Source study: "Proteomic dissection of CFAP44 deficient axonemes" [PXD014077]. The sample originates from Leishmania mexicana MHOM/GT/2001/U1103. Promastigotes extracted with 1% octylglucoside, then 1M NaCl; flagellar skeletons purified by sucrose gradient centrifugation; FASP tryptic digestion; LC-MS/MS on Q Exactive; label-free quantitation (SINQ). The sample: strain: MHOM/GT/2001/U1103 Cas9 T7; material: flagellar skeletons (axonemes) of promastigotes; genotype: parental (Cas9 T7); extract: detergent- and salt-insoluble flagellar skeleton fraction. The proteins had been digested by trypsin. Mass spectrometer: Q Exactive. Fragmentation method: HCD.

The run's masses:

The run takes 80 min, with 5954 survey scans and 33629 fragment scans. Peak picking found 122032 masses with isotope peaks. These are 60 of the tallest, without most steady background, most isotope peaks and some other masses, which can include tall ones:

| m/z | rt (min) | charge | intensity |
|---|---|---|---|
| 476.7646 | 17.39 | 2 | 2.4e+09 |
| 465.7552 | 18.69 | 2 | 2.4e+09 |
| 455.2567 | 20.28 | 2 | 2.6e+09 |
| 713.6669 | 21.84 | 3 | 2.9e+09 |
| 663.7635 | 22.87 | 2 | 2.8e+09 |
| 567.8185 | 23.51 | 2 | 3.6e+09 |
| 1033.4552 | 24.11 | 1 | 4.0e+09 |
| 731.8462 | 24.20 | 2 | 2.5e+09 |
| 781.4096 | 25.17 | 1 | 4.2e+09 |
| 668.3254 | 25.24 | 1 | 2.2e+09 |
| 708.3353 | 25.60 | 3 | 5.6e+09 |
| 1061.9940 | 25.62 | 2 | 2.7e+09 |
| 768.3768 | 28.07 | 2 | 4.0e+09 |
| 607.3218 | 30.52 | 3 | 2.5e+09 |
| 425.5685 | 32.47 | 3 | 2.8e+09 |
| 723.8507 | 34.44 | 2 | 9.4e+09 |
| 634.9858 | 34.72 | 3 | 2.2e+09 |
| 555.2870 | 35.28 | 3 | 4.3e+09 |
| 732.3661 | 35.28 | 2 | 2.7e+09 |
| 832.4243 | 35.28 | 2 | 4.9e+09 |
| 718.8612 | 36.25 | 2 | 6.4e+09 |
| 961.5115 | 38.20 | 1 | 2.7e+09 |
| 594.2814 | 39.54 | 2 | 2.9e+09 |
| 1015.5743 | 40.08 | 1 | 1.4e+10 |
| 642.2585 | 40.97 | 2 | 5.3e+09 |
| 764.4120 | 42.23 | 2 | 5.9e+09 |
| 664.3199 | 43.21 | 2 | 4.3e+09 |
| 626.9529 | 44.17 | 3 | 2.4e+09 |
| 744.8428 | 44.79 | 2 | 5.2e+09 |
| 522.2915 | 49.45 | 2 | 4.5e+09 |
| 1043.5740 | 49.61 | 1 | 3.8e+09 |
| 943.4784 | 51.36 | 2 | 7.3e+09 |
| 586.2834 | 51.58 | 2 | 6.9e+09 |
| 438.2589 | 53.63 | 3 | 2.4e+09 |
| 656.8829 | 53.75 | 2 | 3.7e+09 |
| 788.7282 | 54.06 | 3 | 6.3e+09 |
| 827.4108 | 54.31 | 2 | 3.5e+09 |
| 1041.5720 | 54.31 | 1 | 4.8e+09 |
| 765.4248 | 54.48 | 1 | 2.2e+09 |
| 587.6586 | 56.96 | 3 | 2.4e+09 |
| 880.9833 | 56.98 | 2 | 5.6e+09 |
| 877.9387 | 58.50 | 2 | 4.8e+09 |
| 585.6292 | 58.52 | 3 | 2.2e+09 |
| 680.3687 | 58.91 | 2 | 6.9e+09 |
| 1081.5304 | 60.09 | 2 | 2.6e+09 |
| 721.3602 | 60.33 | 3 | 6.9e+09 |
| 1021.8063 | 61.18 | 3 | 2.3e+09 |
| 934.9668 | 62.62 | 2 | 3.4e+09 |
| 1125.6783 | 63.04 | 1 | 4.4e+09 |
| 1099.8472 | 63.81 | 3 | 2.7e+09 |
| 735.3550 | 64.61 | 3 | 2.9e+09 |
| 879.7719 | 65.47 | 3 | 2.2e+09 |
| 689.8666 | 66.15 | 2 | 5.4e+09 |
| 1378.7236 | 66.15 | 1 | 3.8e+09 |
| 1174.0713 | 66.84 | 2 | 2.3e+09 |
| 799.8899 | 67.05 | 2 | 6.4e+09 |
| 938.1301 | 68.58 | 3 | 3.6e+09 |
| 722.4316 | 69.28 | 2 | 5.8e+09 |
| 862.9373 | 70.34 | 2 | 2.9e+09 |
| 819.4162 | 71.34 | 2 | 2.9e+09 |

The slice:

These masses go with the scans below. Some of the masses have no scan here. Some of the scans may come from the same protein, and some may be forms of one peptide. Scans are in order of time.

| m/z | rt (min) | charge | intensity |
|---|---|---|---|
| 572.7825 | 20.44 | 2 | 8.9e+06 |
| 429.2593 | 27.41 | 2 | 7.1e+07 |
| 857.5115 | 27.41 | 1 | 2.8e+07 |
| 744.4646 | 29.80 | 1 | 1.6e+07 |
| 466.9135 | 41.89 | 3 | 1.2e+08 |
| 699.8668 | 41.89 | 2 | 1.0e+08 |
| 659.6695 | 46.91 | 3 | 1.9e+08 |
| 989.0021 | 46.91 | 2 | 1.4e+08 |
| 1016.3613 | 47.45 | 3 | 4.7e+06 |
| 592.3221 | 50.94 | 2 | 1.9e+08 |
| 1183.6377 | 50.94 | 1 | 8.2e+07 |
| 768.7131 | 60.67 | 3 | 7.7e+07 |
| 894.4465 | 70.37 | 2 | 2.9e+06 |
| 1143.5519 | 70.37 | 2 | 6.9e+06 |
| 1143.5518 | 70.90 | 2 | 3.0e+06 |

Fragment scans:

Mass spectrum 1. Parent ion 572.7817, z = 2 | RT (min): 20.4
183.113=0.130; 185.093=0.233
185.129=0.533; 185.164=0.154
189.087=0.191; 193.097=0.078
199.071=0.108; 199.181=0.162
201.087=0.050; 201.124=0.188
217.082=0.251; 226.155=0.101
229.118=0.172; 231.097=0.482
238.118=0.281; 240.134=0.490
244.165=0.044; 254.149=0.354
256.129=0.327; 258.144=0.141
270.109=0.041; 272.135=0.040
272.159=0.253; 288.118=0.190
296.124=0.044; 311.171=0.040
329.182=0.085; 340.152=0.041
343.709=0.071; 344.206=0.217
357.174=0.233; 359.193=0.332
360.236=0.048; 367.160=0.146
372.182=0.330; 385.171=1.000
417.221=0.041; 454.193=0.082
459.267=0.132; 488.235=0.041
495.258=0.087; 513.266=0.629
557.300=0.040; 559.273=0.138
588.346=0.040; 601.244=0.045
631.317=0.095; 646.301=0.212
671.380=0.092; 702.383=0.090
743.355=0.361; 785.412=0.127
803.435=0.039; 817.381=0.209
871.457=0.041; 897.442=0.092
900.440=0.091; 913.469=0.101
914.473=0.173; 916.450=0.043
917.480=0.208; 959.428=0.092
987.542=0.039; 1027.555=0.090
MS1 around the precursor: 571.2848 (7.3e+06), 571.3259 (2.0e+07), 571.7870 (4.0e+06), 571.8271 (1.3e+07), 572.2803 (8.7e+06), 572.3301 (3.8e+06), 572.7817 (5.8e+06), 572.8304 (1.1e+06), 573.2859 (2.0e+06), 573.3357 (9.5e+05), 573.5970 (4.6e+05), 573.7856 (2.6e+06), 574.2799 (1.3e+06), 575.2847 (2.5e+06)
Best match: VEVGEGDAAAAR
Certainty: probable, 90%
Source protein: A600-2 (LMXM_33_3642, E9B5F5)
Marked peaks: {"y9": 817.381, "a2": 201.124, "b2": 229.118, "y5": 459.267, "y7": 631.317, "y10": 916.450}

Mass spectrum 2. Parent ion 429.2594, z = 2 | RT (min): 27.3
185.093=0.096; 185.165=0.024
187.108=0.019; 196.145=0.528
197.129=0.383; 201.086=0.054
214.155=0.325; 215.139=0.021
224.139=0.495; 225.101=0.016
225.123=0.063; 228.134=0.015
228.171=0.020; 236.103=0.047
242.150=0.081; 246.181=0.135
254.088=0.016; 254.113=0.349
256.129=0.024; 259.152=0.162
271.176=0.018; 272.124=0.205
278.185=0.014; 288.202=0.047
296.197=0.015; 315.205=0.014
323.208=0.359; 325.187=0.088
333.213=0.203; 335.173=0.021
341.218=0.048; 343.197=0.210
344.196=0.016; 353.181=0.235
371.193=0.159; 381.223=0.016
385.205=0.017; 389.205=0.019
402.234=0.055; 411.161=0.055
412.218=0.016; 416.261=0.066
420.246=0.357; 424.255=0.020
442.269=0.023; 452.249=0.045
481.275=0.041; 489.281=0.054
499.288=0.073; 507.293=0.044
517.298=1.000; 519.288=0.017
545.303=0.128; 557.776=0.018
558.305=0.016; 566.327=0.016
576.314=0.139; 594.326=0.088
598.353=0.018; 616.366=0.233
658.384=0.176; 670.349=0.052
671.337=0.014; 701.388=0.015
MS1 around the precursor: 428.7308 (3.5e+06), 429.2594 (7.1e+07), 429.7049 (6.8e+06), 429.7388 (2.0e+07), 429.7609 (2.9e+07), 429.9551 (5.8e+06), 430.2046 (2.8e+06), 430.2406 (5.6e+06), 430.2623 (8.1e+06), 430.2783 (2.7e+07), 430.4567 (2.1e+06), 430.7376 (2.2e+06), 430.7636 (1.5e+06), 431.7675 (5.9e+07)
Best match: QLVPSSVK
Certainty: confident, 99%
Source protein: Putative 60S ribosomal protein L9 (LMXM_21_1050, E9AV89)
Marked peaks: {"y5": 517.298, "b2-H2O": 224.139, "internal VP": 197.129, "b3-H2O": 323.208, "y4": 420.246, "internal PSS-H2O": 254.113, "a2": 214.155, "y6": 616.366, "internal PSS": 272.124, "y3": 333.213, "y5++": 259.152, "internal VPSS": 371.193, "y2": 246.181, "internal PS": 185.093, "b6-H2O": 594.326, "b2": 242.150, "y5-H2O": 499.288, "b2-NH3": 225.123, "y4-H2O": 402.234, "b3": 341.218, "b5-H2O": 507.293, "y2-H2O": 228.171, "internal SV": 187.108, "y6-H2O": 598.353, "y3-H2O": 315.205}

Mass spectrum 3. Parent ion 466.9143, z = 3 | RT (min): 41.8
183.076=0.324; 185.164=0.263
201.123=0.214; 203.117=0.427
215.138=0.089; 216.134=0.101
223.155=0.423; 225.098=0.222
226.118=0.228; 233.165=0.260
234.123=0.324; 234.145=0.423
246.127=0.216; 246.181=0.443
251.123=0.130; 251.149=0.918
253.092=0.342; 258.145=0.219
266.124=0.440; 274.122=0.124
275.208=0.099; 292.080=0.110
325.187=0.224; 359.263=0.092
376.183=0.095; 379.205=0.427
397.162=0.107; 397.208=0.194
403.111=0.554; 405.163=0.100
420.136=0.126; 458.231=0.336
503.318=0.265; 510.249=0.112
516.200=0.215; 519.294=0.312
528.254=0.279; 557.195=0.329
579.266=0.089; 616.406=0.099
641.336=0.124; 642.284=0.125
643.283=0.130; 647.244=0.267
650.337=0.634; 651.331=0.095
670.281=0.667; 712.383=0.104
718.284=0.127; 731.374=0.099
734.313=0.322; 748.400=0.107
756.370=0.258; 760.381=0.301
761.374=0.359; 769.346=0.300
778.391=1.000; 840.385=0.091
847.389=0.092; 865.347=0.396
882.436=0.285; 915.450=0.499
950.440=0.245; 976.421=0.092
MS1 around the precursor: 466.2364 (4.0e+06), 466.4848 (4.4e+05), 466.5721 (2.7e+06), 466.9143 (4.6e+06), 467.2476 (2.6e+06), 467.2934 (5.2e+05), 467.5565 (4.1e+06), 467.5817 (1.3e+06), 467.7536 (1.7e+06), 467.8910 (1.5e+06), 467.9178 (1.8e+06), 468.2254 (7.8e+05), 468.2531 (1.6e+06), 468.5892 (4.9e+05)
Best match: EAAVLHQMC(cam)LVK
Certainty: confident, 99%
Source protein: Putative 60S ribosomal protein L9 (LMXM_21_1050, E9AV89)
Marked peaks: {"y6": 778.391, "y5": 650.337, "y7": 915.450, "y2": 246.181, "internal LHQ": 379.205, "y7++": 458.231, "internal HQMC(cam)": 557.195, "b2-H2O": 183.076, "y4": 519.294, "internal QMC(cam)": 420.136, "internal LHQM": 510.249, "internal HQM": 397.162, "internal MC(cam)L": 405.163, "b7-H2O": 731.374, "y3": 359.263}

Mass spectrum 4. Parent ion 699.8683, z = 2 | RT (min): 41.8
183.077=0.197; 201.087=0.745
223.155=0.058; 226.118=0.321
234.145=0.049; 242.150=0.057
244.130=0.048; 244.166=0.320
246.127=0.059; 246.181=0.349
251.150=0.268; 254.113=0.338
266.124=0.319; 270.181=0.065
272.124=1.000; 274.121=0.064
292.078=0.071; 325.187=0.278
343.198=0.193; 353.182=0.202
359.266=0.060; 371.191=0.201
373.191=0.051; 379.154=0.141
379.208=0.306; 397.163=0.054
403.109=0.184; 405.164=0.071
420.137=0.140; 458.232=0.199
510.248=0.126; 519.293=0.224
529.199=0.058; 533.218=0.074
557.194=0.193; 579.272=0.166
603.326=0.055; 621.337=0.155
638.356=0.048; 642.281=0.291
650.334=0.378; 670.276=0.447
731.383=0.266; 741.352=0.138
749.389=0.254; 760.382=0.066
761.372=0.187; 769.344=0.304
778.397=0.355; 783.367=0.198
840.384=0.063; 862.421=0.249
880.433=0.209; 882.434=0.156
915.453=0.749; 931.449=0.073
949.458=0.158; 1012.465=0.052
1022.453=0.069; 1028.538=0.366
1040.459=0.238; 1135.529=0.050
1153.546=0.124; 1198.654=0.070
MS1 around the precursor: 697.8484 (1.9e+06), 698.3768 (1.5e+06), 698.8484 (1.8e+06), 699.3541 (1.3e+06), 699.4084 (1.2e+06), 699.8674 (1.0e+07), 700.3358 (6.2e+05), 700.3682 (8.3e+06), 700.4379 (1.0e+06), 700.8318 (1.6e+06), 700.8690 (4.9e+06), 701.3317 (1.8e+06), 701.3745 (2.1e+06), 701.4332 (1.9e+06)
The same neutral mass as scan 3, in a different charge state and at about the same time. Shared peaks include that scan's y2, y3, y4, y5, y6, y7 and y7++.
Best match: EAAVLHQMC(cam)LVK
Certainty: confident, 99%
Source protein: Putative 60S ribosomal protein L9 (LMXM_21_1050, E9AV89)
Marked peaks: {"b3": 272.124, "y7": 915.453, "b2": 201.087, "y5": 650.334, "y8": 1028.538, "y6": 778.397, "y2": 246.181, "b3-H2O": 254.113, "internal HQ": 266.124, "internal LHQ": 379.208, "internal LH": 251.150, "b7-H2O": 731.383, "b7": 749.389, "b8-H2O": 862.421, "b9": 1040.459, "y4": 519.293, "b8": 880.433, "b4-H2O": 353.182, "b4": 371.191, "y7++": 458.232, "b2-H2O": 183.077, "a4": 343.198, "internal HQMC(cam)": 557.194, "y6-NH3": 761.372, "b6": 621.337, "internal QMC(cam)": 420.137, "internal LHQM": 510.248, "b10": 1153.546, "internal QMC(cam)L": 533.218, "internal MC(cam)": 292.078, "internal MC(cam)L": 405.164, "y10": 1198.654, "b9-H2O": 1022.453, "internal C(cam)L": 274.121, "y3": 359.266, "internal C(cam)L-CO": 246.127, "internal LH-CO": 223.155, "internal AAV": 242.150, "b6-H2O": 603.326, "internal HQM": 397.163, "a9": 1012.465, "internal C(cam)LV": 373.191, "b10-H2O": 1135.529, "a3": 244.130}

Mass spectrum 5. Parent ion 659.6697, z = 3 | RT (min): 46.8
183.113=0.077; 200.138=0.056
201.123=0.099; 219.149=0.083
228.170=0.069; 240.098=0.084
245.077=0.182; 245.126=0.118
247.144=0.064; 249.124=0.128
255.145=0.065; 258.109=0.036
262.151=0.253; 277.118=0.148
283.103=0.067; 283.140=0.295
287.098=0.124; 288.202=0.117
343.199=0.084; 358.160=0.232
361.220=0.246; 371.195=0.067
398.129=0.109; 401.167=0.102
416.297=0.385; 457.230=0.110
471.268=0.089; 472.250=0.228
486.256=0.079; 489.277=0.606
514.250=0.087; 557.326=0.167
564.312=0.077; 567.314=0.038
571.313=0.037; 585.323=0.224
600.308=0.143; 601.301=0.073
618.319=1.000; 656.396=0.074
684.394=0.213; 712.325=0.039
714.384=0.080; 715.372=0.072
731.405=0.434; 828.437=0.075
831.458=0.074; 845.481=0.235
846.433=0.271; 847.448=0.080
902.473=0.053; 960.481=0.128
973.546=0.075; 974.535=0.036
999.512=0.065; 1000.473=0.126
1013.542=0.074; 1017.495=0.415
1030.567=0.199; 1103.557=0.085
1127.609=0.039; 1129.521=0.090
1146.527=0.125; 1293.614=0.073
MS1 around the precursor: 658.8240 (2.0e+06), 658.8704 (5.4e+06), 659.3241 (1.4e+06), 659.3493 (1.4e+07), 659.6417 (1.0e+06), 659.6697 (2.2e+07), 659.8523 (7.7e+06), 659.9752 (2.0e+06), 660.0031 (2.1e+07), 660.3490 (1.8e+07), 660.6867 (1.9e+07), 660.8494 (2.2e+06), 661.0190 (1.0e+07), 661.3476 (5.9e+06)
Best match: VKDEIVFEGNDLEQVSR
Certainty: confident, 99%
Source protein: Putative 60S ribosomal protein L9 (LMXM_21_1050, E9AV89)
Marked peaks: {"y5": 618.319, "y4": 489.277, "y6": 731.405, "y9": 1017.495, "y7": 846.433, "y2": 262.151, "y3": 361.220, "internal DEI": 358.160, "y4-NH3": 472.250, "b5": 585.323, "b6": 684.394, "internal DE": 245.077, "a5": 557.326, "internal FE": 277.118, "y5-H2O": 600.308, "internal FE-CO": 249.124, "y8": 960.481, "y9-NH3": 1000.473, "y10": 1146.527, "internal GND": 287.098, "y2-NH3": 245.126, "internal DEIV": 457.230, "y10-NH3": 1129.521, "y4-H2O": 471.268, "b3": 343.199, "internal EQ-H2O": 240.098, "internal VF-CO": 219.149, "y6-NH3": 714.384, "internal KDEI": 486.256, "b7": 831.458, "a6": 656.396, "y5-NH3": 601.301, "y11": 1293.614, "b2": 228.170, "internal LEQ": 371.195, "b9-H2O": 999.512, "internal VF": 247.144, "b5-H2O": 567.314, "internal EQ": 258.109}

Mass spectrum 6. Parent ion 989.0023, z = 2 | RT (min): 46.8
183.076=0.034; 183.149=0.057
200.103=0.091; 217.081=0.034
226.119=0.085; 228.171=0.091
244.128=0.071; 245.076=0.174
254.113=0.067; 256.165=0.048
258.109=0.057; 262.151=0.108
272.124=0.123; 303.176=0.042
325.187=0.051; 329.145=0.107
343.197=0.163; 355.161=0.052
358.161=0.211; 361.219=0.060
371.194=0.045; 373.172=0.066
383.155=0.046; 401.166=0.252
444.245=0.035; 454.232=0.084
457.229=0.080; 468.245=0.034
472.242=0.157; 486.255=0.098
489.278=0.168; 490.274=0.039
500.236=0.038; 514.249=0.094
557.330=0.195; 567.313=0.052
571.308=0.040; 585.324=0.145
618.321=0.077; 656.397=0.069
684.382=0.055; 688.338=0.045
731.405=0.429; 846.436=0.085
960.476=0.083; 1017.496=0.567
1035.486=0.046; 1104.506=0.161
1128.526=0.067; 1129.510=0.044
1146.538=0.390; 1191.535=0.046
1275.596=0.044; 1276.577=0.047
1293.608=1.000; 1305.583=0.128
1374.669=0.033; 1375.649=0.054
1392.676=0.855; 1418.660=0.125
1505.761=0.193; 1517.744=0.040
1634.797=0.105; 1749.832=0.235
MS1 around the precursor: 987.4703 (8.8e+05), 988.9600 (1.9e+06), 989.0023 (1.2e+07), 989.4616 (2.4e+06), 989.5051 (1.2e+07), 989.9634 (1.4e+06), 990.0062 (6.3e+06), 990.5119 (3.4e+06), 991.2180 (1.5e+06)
The same neutral mass as scan 5, at another charge and at about the same time. Recurring here: scan 5's y4, y5, y6, y7, y8, y9, y10 and y11.
Best match: VKDEIVFEGNDLEQVSR
Certainty: confident, 99%
Source protein: Putative 60S ribosomal protein L9 (LMXM_21_1050, E9AV89)
Marked peaks: {"y11": 1293.608, "y12": 1392.676, "y9": 1017.496, "y6": 731.405, "y10": 1146.538, "y15": 1749.832, "internal DEI": 358.161, "a5": 557.330, "y13": 1505.761, "internal DE": 245.076, "y4": 489.278, "b3": 343.197, "b4": 472.242, "b5": 585.324, "y2": 262.151, "y14": 1634.797, "internal KDEI": 486.255, "b2": 228.171, "y7": 846.436, "b4-H2O": 454.232, "y8": 960.476, "internal DEIV": 457.229, "y5": 618.321, "internal KD": 244.128, "y10-H2O": 1128.526, "internal KDE": 373.172, "y3": 361.219, "internal EQ": 258.109, "y12-NH3": 1375.649, "internal KDE-H2O": 355.161, "b5-H2O": 567.313, "b3-H2O": 325.187, "y11-NH3": 1276.577, "internal LEQ": 371.194, "y11-H2O": 1275.596, "y10-NH3": 1129.510, "a4": 444.245, "internal DE-CO": 217.081, "y12-H2O": 1374.669}

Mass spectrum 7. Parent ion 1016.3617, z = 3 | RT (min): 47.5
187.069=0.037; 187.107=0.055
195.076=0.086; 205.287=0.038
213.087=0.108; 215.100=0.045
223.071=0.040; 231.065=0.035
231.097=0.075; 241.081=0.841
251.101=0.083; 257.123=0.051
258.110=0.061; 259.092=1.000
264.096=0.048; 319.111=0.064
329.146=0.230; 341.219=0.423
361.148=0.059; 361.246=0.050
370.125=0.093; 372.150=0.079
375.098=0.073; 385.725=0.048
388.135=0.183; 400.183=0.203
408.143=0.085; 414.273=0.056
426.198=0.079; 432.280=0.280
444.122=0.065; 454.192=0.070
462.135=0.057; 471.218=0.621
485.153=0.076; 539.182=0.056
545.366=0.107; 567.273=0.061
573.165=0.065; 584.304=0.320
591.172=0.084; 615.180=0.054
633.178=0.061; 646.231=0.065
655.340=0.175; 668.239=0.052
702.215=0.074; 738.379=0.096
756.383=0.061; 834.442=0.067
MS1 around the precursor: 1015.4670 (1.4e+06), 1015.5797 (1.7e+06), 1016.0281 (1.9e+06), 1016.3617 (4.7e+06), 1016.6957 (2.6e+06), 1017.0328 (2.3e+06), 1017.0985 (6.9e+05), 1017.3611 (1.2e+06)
Best match: not identified

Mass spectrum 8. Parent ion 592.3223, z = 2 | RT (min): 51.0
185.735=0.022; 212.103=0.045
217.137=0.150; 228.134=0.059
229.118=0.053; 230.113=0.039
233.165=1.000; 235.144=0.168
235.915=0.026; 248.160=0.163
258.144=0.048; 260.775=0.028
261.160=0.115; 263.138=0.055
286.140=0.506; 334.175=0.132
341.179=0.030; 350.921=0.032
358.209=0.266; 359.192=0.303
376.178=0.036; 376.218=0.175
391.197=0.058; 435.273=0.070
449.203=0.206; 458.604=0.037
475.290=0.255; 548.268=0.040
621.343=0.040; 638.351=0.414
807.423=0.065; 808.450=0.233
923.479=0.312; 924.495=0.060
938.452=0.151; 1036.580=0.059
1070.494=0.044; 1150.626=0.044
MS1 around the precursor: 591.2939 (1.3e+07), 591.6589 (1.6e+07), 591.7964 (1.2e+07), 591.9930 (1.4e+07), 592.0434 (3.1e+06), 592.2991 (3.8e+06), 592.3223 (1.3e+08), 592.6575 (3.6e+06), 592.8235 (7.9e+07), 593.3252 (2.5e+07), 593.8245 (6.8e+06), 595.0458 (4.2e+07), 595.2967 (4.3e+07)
Best match: FLDGIYVQTK
Certainty: confident, 99%
Source protein: Putative 60S ribosomal protein L9 (LMXM_21_1050, E9AV89)
Marked peaks: {"a2": 233.165, "internal LDG": 286.140, "y5": 638.351, "y8": 923.479, "y3-NH3": 359.192, "y3-H2O": 358.209, "y4": 475.290, "y7": 808.450, "internal DGIY": 449.203, "y3": 376.218, "internal YV-CO": 235.144, "y2": 248.160, "internal GIY": 334.175, "b2": 261.160, "internal VQ": 228.134, "y9": 1036.580, "internal YVQ": 391.197, "internal YV": 263.138, "internal LD": 229.118, "internal QT-H2O": 212.103, "internal QT": 230.113}

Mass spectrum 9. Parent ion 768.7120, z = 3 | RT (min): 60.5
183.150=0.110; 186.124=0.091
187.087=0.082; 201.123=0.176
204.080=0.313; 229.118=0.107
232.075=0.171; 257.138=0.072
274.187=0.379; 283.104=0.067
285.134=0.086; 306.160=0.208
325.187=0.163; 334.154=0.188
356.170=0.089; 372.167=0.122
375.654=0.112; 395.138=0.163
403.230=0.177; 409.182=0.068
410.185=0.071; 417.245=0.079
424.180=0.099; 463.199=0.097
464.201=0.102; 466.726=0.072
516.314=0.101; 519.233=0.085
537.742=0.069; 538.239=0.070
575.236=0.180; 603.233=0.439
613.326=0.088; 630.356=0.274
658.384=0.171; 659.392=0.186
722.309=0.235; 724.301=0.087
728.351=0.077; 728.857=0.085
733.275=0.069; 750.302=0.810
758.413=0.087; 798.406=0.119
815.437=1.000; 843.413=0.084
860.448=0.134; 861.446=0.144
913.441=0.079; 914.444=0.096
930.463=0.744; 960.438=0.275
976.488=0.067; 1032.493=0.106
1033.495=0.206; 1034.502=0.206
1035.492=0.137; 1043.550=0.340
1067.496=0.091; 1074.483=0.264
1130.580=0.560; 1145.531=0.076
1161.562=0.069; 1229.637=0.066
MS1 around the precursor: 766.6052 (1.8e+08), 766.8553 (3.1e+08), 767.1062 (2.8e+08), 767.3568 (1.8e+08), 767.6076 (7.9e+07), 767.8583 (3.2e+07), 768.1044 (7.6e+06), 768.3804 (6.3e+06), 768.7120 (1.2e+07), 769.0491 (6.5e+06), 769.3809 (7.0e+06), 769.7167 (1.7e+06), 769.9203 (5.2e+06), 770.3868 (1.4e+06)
Best match: C(cam)AYAHFPINVSLDGQNIEVR isolated at M+1
Certainty: confident, 99%
Source protein: Putative 60S ribosomal protein L9 (LMXM_21_1050, E9AV89)
Marked peaks: {"y7": 815.437, "b6": 750.302, "y8": 930.463, "y10": 1130.580, "b5": 603.233, "y2": 274.187, "y9": 1043.550, "a2": 204.080, "b8": 960.438, "y5": 630.356, "b9": 1074.483, "a6": 722.309, "a5": 575.236, "y3": 403.230, "internal SL": 201.123, "b2": 232.075, "internal PIN": 325.187, "b3": 395.138, "internal YAH": 372.167, "y7-NH3": 798.406, "b6++": 375.654, "internal LD": 229.118, "y4": 516.314, "b7++": 424.180, "y8-NH3 M+1": 914.444, "internal AHF": 356.170, "y5-NH3": 613.326, "y6": 758.413, "internal HF": 285.134, "internal YAHF": 519.233, "y8-NH3": 913.441, "internal HF-CO": 257.138, "b9++ M+1": 538.239, "b9++": 537.742, "y11": 1229.637}

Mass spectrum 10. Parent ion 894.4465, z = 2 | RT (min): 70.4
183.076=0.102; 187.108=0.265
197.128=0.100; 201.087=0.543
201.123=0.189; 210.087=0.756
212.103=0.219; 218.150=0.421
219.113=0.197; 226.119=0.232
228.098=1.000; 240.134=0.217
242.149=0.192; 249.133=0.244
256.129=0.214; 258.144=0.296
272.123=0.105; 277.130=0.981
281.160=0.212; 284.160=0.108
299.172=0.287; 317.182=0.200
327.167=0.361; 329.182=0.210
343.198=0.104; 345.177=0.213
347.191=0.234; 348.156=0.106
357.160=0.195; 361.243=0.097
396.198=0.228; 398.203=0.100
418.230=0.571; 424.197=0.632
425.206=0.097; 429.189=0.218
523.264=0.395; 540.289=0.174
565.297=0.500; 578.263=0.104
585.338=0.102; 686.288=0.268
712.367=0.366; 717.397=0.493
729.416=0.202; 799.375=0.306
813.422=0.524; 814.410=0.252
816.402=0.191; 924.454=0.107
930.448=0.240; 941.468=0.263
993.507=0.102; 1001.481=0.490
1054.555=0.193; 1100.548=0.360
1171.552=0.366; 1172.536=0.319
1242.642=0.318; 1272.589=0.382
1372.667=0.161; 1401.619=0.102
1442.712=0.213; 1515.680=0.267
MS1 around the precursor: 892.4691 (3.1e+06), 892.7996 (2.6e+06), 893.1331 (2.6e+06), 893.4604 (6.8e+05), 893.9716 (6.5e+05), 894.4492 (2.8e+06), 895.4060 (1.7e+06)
Best match: none found

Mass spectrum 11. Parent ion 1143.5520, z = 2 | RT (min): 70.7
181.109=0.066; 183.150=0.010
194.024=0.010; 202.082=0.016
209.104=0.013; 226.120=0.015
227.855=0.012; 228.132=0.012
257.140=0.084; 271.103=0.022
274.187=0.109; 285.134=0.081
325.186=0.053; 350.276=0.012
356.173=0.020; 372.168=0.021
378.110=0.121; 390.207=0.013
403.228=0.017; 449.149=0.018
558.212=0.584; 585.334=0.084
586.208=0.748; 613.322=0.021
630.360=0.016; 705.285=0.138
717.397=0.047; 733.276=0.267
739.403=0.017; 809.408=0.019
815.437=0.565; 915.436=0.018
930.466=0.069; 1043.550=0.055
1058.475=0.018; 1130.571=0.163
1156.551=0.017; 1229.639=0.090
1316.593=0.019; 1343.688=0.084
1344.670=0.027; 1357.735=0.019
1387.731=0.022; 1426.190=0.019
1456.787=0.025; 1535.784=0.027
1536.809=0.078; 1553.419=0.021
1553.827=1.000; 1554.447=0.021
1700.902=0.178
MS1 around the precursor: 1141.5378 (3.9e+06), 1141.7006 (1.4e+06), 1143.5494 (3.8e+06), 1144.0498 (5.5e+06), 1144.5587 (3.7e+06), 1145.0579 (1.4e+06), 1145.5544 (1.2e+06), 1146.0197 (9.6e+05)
Best match: C(pyrocam)AYAHFPINVSLDGQNIEVR
Certainty: likely, 70%
Source protein: Putative 60S ribosomal protein L9 (LMXM_21_1050, E9AV89), if the peptide is right
Marked peaks: {"y14": 1553.827, "b5": 586.208, "a5": 558.212, "y7": 815.437, "b6": 733.276, "y15": 1700.902, "y10": 1130.571, "a6": 705.285, "b3": 378.110, "y2": 274.187, "y11": 1229.639, "internal HF-CO": 257.140, "y12": 1343.688, "internal HF": 285.134, "y14-NH3": 1536.809, "y8": 930.466, "internal AH-CO": 181.109, "y9": 1043.550, "internal PIN": 325.186, "y13": 1456.787, "internal YAH": 372.168, "y5-NH3": 613.322, "internal AHF": 356.173, "b4": 449.149, "y3": 403.228, "y5": 630.360, "internal AH": 209.104, "internal IN": 228.132}

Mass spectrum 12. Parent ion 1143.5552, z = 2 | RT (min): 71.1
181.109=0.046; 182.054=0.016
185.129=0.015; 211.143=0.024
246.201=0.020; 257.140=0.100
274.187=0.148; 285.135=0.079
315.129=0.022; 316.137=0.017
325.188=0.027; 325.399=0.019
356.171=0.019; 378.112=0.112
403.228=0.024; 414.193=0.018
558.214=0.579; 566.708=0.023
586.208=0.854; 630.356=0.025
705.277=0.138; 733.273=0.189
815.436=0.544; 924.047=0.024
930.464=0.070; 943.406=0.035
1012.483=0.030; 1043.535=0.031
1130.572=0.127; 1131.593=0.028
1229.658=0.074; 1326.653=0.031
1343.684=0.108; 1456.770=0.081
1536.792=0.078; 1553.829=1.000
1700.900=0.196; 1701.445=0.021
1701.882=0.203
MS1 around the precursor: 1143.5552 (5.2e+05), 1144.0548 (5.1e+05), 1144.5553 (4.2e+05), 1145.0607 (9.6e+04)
Best match: C(pyrocam)AYAHFPINVSLDGQNIEVR
Certainty: likely, 70%
Source protein: Putative 60S ribosomal protein L9 (LMXM_21_1050, E9AV89), if the peptide is right
Marked peaks: {"y14": 1553.829, "b5": 586.208, "a5": 558.214, "y7": 815.436, "y15": 1700.900, "b6": 733.273, "y2": 274.187, "a6": 705.277, "y10": 1130.572, "b3": 378.112, "y12": 1343.684, "internal HF-CO": 257.140, "y13": 1456.770, "internal HF": 285.135, "y14-NH3": 1536.792, "y11": 1229.658, "y8": 930.464, "b8": 943.406, "y9": 1043.535, "y12-NH3": 1326.653, "internal PIN": 325.188, "y5": 630.356, "internal PI": 211.143, "y3": 403.228, "internal AHF": 356.171}

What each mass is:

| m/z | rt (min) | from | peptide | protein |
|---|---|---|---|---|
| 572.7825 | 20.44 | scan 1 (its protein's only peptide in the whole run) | VEVGEGDAAAAR | A600-2 (E9B5F5) (rests on one peptide) |
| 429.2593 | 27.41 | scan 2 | QLVPSSVK | Putative 60S ribosomal protein L9 (E9AV89) |
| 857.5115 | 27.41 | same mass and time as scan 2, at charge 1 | QLVPSSVK | Putative 60S ribosomal protein L9 (E9AV89) |
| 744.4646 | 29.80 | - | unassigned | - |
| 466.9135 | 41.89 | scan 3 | EAAVLHQMC(cam)LVK | Putative 60S ribosomal protein L9 (E9AV89) |
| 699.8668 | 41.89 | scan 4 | EAAVLHQMC(cam)LVK | Putative 60S ribosomal protein L9 (E9AV89) |
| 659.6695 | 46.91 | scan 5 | VKDEIVFEGNDLEQVSR | Putative 60S ribosomal protein L9 (E9AV89) |
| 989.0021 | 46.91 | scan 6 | VKDEIVFEGNDLEQVSR | Putative 60S ribosomal protein L9 (E9AV89) |
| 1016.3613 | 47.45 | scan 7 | unassigned | - |
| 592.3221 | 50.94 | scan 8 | FLDGIYVQTK | Putative 60S ribosomal protein L9 (E9AV89) |
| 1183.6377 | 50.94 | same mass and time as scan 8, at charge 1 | FLDGIYVQTK | Putative 60S ribosomal protein L9 (E9AV89) |
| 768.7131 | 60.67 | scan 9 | C(cam)AYAHFPINVSLDGQNIEVR isolated at M+1 | Putative 60S ribosomal protein L9 (E9AV89) |
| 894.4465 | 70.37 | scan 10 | unassigned | - |
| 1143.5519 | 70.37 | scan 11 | C(pyrocam)AYAHFPINVSLDGQNIEVR (uncertain) | Putative 60S ribosomal protein L9 (E9AV89), if the peptide is right |
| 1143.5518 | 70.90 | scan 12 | C(pyrocam)AYAHFPINVSLDGQNIEVR (uncertain) | Putative 60S ribosomal protein L9 (E9AV89), if the peptide is right |

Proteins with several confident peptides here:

- Scans 2, 3, 4, 5, 6, 8 and 9: 5 peptides of Putative 60S ribosomal protein L9 (LMXM_21_1050, E9AV89). These scans cover residues 93-112, 123-130, 139-167 and 174-183 of its 190 residues. Scans 11 and 12 may belong here too.